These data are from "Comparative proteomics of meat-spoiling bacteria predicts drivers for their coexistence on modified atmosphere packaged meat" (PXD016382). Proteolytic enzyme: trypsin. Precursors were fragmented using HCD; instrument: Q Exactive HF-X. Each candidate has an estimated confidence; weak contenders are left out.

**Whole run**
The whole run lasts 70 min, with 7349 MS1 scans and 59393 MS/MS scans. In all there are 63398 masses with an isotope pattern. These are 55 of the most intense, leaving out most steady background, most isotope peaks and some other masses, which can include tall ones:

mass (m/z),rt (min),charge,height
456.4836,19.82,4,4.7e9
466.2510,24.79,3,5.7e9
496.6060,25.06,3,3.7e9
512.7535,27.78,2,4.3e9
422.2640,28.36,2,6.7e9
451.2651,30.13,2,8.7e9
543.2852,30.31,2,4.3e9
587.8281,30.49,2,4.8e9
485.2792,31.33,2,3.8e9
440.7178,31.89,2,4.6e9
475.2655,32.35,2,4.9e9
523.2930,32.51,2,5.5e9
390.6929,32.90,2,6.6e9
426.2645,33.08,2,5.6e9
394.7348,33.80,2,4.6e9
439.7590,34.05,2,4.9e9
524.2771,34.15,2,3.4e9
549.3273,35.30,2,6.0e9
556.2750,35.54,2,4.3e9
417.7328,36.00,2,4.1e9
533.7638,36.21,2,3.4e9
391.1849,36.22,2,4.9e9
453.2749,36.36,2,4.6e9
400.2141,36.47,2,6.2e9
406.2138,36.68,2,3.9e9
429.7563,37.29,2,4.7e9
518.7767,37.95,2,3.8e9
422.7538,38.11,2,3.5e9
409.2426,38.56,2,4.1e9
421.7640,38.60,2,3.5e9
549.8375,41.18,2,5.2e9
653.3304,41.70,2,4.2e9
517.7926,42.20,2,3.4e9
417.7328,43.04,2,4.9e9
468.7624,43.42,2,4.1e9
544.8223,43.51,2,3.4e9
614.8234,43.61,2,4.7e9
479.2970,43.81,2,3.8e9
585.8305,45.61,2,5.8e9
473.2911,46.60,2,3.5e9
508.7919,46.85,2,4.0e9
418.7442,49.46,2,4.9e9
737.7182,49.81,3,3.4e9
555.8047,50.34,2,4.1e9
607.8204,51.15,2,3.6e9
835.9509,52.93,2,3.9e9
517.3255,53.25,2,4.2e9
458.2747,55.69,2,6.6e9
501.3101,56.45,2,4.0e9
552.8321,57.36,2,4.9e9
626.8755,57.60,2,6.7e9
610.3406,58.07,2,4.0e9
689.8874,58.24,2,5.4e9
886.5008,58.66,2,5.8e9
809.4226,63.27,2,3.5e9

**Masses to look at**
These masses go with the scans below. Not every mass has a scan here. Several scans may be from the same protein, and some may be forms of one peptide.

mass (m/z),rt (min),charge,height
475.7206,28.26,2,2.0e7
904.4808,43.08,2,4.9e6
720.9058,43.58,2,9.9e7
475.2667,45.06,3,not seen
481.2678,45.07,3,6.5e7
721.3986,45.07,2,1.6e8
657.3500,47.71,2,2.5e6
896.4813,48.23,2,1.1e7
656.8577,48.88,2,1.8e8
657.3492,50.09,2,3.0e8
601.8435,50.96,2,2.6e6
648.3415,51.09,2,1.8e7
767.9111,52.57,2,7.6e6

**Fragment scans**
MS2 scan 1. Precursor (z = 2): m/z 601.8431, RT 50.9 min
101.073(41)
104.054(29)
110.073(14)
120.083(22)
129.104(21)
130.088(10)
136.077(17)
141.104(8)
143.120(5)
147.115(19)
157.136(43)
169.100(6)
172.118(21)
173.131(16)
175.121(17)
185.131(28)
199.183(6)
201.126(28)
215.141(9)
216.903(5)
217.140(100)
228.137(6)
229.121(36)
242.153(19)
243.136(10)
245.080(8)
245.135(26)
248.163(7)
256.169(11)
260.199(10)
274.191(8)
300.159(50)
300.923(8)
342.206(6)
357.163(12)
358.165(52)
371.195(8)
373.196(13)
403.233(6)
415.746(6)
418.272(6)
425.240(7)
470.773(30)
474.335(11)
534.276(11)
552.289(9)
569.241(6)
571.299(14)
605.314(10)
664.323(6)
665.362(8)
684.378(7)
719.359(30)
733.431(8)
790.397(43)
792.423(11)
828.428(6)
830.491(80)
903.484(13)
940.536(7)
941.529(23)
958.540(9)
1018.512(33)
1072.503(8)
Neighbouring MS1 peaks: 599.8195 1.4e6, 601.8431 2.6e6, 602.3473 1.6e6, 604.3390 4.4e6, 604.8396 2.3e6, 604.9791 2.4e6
Candidates, best first: {"MIQPMQTLIK": "99%"}
What each peak is: Imm-Q (101.073), Imm-M (104.054), y1-H2O (129.104), y1-NH3 (130.088), y1 (147.115), a2 (217.140), b2 (245.135), y2 (260.199), internal-QPM (357.163), b3 (373.196), y7^2+ (415.746), y8-H2O^2+ (470.773), y4 (474.335), internal-PMQTL (571.299), y6 (733.431), y7 (830.491), y8-H2O (940.536), y8-NH3 (941.529), y8 (958.540)

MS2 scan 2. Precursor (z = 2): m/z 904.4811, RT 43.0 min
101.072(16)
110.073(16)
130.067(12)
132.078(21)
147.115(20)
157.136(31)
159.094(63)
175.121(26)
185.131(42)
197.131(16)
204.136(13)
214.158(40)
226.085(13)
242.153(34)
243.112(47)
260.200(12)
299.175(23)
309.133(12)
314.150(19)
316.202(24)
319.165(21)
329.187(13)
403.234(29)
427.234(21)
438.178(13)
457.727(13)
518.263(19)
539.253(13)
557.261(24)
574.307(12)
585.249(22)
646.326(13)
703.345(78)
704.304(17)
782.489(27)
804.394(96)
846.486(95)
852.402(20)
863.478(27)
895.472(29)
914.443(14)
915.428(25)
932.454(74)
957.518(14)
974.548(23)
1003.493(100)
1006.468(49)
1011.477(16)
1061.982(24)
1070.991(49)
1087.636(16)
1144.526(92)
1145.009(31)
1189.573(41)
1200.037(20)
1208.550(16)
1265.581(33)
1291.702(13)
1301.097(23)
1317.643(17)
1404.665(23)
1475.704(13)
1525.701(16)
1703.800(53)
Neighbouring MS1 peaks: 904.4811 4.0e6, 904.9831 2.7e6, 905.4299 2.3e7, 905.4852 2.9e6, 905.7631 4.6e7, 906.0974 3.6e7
Candidates, best first: {"QLSTSGM(+15.99)IQPM(+15.99)QTLIK": "90%"}
What each peak is: a1 (101.072), y1 (147.115), a2 (214.158), b2 (242.153), y2 (260.200), b3 (329.187), b6-NH3 (557.261), b7-NH3 (704.304), y7-CH4SO (782.489), y7 (846.486), prec-H2O^2+ (895.472), y8-NH3 (957.518), y8 (974.548), y9 (1087.636), y11 (1291.702)
Probably co-isolated: IANQFEGGGHPMASGAWAQTGQDVER, charge 3, m/z 905.43; its peaks: y1 (175.121), b2 (185.131), b3 (299.175), y3 (403.234), b4 (427.234), y4 (518.263), b5 (574.307), y5 (646.326), y6 (703.345), y7 (804.394), y8 (932.454), y9 (1003.493), b10 (1011.477), y10 (1189.573), y12 (1317.643), y13 (1404.665), y14 (1475.704), b16 (1525.701), y16 (1703.800)

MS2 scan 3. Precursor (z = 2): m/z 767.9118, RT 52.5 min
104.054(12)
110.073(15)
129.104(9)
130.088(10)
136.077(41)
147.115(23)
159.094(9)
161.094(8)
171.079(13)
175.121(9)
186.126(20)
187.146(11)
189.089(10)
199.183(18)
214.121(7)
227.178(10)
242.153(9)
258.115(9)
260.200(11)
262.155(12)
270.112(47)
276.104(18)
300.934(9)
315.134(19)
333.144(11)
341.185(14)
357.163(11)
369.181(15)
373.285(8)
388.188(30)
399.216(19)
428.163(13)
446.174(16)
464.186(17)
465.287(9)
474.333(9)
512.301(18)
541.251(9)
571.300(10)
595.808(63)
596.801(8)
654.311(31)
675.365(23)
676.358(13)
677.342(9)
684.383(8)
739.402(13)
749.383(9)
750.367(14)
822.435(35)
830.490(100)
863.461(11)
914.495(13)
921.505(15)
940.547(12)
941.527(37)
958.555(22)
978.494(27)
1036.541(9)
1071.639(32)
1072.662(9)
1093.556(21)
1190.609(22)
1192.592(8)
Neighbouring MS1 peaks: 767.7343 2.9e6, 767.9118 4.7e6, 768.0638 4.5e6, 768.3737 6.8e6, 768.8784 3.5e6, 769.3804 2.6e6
Against scan 1, the neutral mass is about 332.14 Da heavier. Recurring here: that scan's y1, y2, y4, y7 and y8.
Candidates, best first: {"STSGMIQPMQTLIK": "99%"}
What each peak is: Imm-M (104.054), y1-H2O (129.104), y1-NH3 (130.088), y1 (147.115), a2 (161.094), b2-H2O (171.079), b2 (189.089), y2 (260.200), internal-SGM (276.104), b4-H2O (315.134), b4 (333.144), internal-QPM (357.163), y3 (373.285), b5-H2O (446.174), b5 (464.186), y4 (474.333), internal-PMQTL (571.300), internal-PMQTLI (684.383), y7 (830.490), y8-H2O (940.547), y8-NH3 (941.527), y8 (958.555), y9 (1071.639)

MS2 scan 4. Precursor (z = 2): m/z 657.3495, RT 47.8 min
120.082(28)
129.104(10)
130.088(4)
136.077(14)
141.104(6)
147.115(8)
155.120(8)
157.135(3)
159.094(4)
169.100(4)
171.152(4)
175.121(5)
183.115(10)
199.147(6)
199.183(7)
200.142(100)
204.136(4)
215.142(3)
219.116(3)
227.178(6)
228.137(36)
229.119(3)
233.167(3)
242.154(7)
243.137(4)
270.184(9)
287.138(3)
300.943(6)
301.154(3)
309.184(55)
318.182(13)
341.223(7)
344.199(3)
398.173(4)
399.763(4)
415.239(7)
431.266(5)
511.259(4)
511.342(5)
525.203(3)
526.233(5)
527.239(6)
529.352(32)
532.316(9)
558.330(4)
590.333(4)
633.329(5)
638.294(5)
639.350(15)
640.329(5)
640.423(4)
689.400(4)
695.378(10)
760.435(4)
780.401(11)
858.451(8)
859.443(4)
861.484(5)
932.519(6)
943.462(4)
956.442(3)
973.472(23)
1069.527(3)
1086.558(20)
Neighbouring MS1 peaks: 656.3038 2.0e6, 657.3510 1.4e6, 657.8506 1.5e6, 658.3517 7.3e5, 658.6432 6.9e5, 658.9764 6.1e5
Candidates, best first: {"NILN(+0.98)YYTINGK": "98%"}
What each peak is: y1-H2O (129.104), y1-NH3 (130.088), Imm-Y (136.077), y1 (147.115), internal-IL-CO (199.183), a2 (200.142), y2 (204.136), internal-TI (215.142), internal-IL (227.178), b2 (228.137), internal-LN(+0.98) (229.119), y3-NH3 (301.154), y3 (318.182), b3 (341.223), y4 (431.266), y5 (532.316), y6 (695.378), y7 (858.451), y8-NH3 (956.442), y8 (973.472), y9-NH3 (1069.527), y9 (1086.558)

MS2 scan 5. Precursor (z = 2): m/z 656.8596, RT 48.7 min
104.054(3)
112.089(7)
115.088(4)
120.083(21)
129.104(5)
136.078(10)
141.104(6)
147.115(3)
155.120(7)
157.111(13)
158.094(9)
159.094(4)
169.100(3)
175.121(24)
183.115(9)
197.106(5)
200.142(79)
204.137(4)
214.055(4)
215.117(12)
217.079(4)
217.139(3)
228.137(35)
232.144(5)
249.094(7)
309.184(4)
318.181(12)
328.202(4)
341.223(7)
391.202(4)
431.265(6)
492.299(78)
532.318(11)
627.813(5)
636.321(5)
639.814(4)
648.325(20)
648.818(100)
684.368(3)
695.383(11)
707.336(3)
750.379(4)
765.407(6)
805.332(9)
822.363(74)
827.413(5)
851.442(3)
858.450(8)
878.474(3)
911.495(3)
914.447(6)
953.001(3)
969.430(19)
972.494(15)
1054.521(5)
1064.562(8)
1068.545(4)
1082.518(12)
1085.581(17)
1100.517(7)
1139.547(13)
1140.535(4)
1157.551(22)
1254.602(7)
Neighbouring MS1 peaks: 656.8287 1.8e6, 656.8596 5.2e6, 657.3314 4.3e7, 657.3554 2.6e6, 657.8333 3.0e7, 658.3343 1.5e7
Relative to scan 4, this peptide measures about 0.98 Da lighter. The peaks in common include scan 4's b3, y1, y2, y3, y4, y5, y6 and y7. Shifted by that mass: that scan's y8 to 972.494, y9 to 1085.581.
Candidates, best first: {"NILNYYTINGK": "99%"}
What each peak is: y1-H2O (129.104), Imm-Y (136.078), y1 (147.115), a2 (200.142), y2 (204.137), b2 (228.137), y3 (318.181), b3 (341.223), internal-LNY (391.202), y4 (431.265), y5 (532.318), y6 (695.383), y7 (858.450), y8 (972.494), y9-NH3 (1068.545), y9 (1085.581)

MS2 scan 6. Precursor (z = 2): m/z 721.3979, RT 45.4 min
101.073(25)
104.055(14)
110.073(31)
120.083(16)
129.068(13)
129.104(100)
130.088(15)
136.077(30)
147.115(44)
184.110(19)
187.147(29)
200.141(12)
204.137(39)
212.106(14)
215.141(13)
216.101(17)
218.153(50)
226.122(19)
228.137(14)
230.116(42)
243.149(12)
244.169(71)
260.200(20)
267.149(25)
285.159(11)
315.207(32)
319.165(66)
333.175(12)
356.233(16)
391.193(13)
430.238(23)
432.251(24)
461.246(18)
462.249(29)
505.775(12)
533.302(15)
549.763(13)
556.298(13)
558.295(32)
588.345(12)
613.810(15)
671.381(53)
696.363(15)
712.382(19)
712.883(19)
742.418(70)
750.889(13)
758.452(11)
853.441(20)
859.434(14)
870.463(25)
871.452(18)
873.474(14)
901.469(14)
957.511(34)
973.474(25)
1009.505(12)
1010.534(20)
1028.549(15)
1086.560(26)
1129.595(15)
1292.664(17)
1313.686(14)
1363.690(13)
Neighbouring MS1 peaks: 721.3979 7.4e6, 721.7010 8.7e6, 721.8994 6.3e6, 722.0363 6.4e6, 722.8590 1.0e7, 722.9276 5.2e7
Compared with scan 4, the neutral mass is about 128.10 Da heavier. Recurring here: scan 4's y1, y2, y8 and y9. Shifted by that mass: that scan's b2 to 356.233 (b3 here).
Candidates, best first: {"KNILNYYTIN(+0.98)GK": "99%"}
What each peak is: y1-H2O (129.104), y1-NH3 (130.088), Imm-Y (136.077), y1 (147.115), y2 (204.137), b2-NH3 (226.122), b2 (243.149), y3 (319.165), b3 (356.233), y4 (432.251), b8^2+ (505.775), y5 (533.302), y6 (696.363), prec-NH3^2+ (712.883), y7 (859.434), y8 (973.474), b8 (1010.534), y9 (1086.560), y11 (1313.686)

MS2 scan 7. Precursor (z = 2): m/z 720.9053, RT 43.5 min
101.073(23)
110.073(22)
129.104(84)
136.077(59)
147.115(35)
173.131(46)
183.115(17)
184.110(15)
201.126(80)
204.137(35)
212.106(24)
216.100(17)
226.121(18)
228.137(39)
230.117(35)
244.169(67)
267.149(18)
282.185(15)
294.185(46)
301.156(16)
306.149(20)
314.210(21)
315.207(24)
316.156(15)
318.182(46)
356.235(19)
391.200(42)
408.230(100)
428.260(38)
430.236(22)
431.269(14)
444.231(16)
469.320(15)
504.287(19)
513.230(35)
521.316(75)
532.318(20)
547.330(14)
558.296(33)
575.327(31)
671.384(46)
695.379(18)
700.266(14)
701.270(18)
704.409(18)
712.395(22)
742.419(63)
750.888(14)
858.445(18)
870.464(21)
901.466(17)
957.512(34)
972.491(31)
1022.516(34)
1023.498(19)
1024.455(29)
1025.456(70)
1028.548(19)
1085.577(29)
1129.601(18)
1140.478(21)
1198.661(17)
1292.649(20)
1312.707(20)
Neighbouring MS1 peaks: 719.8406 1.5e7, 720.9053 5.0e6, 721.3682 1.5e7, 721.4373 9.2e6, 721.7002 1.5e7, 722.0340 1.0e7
Relative to scan 6, this peptide measures about 0.99 Da lighter. Shared peaks include that scan's b3, y1 and y2. Moved by the same mass: that scan's y3 to 318.182, y4 to 431.269, y5 to 532.318, y6 to 695.379, y7 to 858.445.
Candidates, best first: {"KNILNYYTINGK": "99%"}
What each peak is: y1-H2O (129.104), Imm-Y (136.077), y1 (147.115), y2 (204.137), b2-NH3 (226.121), y3-NH3 (301.156), y3 (318.182), b3 (356.235), internal-LNY (391.200), y4 (431.269), b4 (469.320), internal-ILNY (504.287), y5 (532.318), y6 (695.379), prec-NH3^2+ (712.395), y7 (858.445), y8 (972.491), y9 (1085.577), y10 (1198.661), y11 (1312.707)
Probably co-isolated: AGTMTTVHAYTASQALQDAPK, charge 3, m/z 721.36; its peaks: b3 (230.117), y2 (244.169), y3 (315.207), y4 (430.236), y5 (558.296), y6 (671.384), y7 (742.419), y9 (957.512), y10 (1028.548), y11 (1129.601)

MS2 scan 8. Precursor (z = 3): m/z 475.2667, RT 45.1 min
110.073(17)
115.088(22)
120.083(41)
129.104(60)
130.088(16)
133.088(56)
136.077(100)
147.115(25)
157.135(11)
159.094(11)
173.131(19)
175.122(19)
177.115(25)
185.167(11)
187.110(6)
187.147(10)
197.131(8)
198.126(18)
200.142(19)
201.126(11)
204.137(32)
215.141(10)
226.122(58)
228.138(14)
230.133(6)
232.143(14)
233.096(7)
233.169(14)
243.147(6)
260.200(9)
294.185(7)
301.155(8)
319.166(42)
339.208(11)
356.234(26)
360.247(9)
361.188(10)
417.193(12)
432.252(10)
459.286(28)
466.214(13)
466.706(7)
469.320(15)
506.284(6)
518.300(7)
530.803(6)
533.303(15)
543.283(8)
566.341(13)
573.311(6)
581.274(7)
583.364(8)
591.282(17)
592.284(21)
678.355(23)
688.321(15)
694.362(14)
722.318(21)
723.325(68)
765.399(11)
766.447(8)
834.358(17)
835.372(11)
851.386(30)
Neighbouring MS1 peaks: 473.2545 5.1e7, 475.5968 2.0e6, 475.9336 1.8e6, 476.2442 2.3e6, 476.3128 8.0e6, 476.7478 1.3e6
Against scan 7, the neutral mass is about 17.02 Da lighter. Recurring here: that scan's b3, b4, y1 and y2. Shifted by that mass: that scan's y6 to 678.355.
Candidates, best first: {"KNILNYYTIN(-17.03)GK": "70%"}
What each peak is: y1-H2O (129.104), y1-NH3 (130.088), Imm-Y (136.077), y1 (147.115), y2-NH3 (187.110), y2 (204.137), b2-NH3 (226.122), b2 (243.147), y3 (301.155), b3-NH3 (339.208), b3 (356.234), b4 (469.320), b5-NH3 (566.341), b5 (583.364), y6 (678.355)

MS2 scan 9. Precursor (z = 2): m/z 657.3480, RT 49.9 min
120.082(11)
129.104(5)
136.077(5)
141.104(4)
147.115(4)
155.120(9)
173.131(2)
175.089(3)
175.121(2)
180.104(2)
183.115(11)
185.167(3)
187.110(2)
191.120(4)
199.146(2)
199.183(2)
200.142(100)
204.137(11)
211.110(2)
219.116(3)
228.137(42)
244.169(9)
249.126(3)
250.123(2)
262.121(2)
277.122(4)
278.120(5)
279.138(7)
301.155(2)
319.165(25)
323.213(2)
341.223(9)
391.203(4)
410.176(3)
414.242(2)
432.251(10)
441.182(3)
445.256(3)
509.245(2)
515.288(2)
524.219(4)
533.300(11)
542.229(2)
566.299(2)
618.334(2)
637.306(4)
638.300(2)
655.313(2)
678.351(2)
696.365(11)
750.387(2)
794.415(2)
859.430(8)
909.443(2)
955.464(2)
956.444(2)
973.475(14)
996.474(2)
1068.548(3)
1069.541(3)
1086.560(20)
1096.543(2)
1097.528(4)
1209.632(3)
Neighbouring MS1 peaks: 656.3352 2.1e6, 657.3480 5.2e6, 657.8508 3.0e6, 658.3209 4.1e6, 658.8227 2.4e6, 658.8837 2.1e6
Same precursor as scan 4, but 2 min later. A modification may sit on another residue here, which would move the fragments between the two sites. The peaks in common include that scan's b2, b3, y1, y2, y8 and y9.
Candidates, best first: {"NILNYYTIN(+0.98)GK": "99%"}
What each peak is: y1-H2O (129.104), Imm-Y (136.077), y1 (147.115), y2-NH3 (187.110), a2 (200.142), y2 (204.137), b2-NH3 (211.110), b2 (228.137), y3-H2O (301.155), y3 (319.165), b3-H2O (323.213), b3 (341.223), internal-LNY (391.203), y4-H2O (414.242), y4 (432.251), internal-NYY (441.182), y5-H2O (515.288), y5 (533.300), internal-NYYT (542.229), b5 (618.334), y6-H2O (678.351), y6 (696.365), y7 (859.430), y8-H2O (955.464), y8-NH3 (956.444), y8 (973.475), y9-H2O (1068.548), y9-NH3 (1069.541), y9 (1086.560)

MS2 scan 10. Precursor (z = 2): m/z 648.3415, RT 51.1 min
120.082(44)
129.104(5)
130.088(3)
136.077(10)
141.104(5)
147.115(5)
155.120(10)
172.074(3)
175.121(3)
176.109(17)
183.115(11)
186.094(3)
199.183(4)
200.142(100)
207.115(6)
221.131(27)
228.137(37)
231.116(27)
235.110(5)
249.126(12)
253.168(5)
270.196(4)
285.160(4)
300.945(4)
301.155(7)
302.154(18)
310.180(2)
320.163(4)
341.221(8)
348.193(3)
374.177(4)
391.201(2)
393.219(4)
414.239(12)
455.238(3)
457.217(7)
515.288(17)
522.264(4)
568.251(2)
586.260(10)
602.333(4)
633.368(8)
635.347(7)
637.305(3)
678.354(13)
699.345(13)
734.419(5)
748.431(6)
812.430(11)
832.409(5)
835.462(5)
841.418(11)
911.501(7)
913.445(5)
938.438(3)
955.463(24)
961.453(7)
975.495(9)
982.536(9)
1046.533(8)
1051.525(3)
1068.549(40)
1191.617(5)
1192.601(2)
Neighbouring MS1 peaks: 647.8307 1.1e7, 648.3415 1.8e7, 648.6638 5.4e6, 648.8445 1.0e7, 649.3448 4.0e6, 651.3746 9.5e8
Relative to scan 5, this peptide measures about 17.04 Da lighter. Recurring here: scan 5's b2, b3 and y1. Shifted by that mass: scan 5's y4 to 414.239, y5 to 515.288, y6 to 678.354, y7 to 841.418, y8 to 955.463.
Candidates, best first: {"NILNYYTIN(-17.03)GK": "70%"}
What each peak is: y1-H2O (129.104), y1-NH3 (130.088), Imm-Y (136.077), y1 (147.115), a2 (200.142), b2 (228.137), y3 (301.155), b3 (341.221), internal-LNY (391.201), y4 (414.239), y5 (515.288), y6 (678.354), y7 (841.418), y8-NH3 (938.438), y8 (955.463), y9-NH3 (1051.525), y9 (1068.549)

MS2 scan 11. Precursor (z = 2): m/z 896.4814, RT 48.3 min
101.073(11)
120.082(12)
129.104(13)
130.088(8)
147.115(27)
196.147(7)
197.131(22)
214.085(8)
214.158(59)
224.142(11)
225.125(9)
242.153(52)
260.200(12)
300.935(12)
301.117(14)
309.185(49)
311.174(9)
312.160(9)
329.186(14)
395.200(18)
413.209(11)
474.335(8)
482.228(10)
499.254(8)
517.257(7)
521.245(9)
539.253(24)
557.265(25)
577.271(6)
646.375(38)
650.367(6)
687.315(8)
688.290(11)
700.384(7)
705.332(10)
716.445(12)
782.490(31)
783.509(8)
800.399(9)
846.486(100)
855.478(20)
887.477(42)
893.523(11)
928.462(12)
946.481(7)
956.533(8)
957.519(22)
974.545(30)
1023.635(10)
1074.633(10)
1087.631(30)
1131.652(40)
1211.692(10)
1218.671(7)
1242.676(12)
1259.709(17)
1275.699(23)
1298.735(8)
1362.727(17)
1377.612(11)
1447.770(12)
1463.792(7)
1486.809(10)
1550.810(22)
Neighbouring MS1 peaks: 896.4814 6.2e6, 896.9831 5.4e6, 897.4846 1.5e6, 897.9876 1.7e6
Compared with scan 2, the neutral mass is about 16.00 Da lighter. Shared peaks include scan 2's b2, b3, y1, y2, y7, y8 and y9. Shifted by that mass: that scan's y11 to 1275.699.
Candidates, best first: {"QLSTSGMIQPM(+15.99)QTLIK": "99%"}
What each peak is: a1 (101.073), y1-H2O (129.104), y1-NH3 (130.088), y1 (147.115), a2 (214.158), b2-H2O (224.142), b2-NH3 (225.125), b2 (242.153), y2 (260.200), b3-H2O (311.174), b3-NH3 (312.160), b3 (329.186), b4-NH3 (413.209), y4 (474.335), b5-H2O (499.254), b6-NH3 (557.265), b7-H2O (687.315), b7 (705.332), y7-CH4SO (782.490), b8-H2O (800.399), y7 (846.486), prec-H2O^2+ (887.477), b9-H2O (928.462), b9 (946.481), y8-H2O (956.533), y8-NH3 (957.519), y8 (974.545), y9-CH4SO (1023.635), y9 (1087.631), y11-CH4SO (1211.692), y10 (1218.671), y11 (1275.699), y12-CH4SO (1298.735), y12 (1362.727), y14-CH4SO (1486.809), y14 (1550.810)
Probably co-isolated: GSSLGMQGGSTLTQQLVK, charge 2, m/z 896.48; its peaks: y10 (1074.633), y11 (1131.652), y12 (1259.709), y14 (1447.770)

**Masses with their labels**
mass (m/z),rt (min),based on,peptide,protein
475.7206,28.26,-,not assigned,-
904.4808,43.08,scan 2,QLSTSGM(+15.99)IQPM(+15.99)QTLIK,"Glycerol-3-phosphate ABC transporter, periplasmic glycerol-3-phosphate-binding protein (TC 3.A.1.1.3) (A0ABM9V692)"
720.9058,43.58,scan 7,KNILNYYTINGK,"Glycerol-3-phosphate ABC transporter, periplasmic glycerol-3-phosphate-binding protein (TC 3.A.1.1.3) (A0ABM9V692)"
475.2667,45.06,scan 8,KNILNYYTIN(-17.03)GK (uncertain),"Glycerol-3-phosphate ABC transporter, periplasmic glycerol-3-phosphate-binding protein (TC 3.A.1.1.3) (A0ABM9V692), if the peptide is right"
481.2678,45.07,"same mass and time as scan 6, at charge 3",KNILNYYTIN(+0.98)GK,"Glycerol-3-phosphate ABC transporter, periplasmic glycerol-3-phosphate-binding protein (TC 3.A.1.1.3) (A0ABM9V692)"
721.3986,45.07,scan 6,KNILNYYTIN(+0.98)GK,"Glycerol-3-phosphate ABC transporter, periplasmic glycerol-3-phosphate-binding protein (TC 3.A.1.1.3) (A0ABM9V692)"
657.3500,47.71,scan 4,NILN(+0.98)YYTINGK,"Glycerol-3-phosphate ABC transporter, periplasmic glycerol-3-phosphate-binding protein (TC 3.A.1.1.3) (A0ABM9V692)"
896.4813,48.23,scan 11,QLSTSGMIQPM(+15.99)QTLIK,"Glycerol-3-phosphate ABC transporter, periplasmic glycerol-3-phosphate-binding protein (TC 3.A.1.1.3) (A0ABM9V692)"
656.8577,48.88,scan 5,NILNYYTINGK,"Glycerol-3-phosphate ABC transporter, periplasmic glycerol-3-phosphate-binding protein (TC 3.A.1.1.3) (A0ABM9V692)"
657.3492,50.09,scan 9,NILNYYTIN(+0.98)GK,"Glycerol-3-phosphate ABC transporter, periplasmic glycerol-3-phosphate-binding protein (TC 3.A.1.1.3) (A0ABM9V692)"
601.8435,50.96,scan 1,MIQPMQTLIK,"Glycerol-3-phosphate ABC transporter, periplasmic glycerol-3-phosphate-binding protein (TC 3.A.1.1.3) (A0ABM9V692)"
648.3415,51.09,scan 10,NILNYYTIN(-17.03)GK (uncertain),"Glycerol-3-phosphate ABC transporter, periplasmic glycerol-3-phosphate-binding protein (TC 3.A.1.1.3) (A0ABM9V692), if the peptide is right"
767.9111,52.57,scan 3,STSGMIQPMQTLIK,"Glycerol-3-phosphate ABC transporter, periplasmic glycerol-3-phosphate-binding protein (TC 3.A.1.1.3) (A0ABM9V692)"

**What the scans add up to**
- Scans 1, 2, 3, 4, 5, 6, 7, 9 and 11: 5 peptides of Glycerol-3-phosphate ABC transporter, periplasmic glycerol-3-phosphate-binding protein (TC 3.A.1.1.3) (C122C_0020, A0ABM9V692). These scans cover residues 102-117 and 128-139 of its 442 residues. Scans 8 and 10 may belong here too.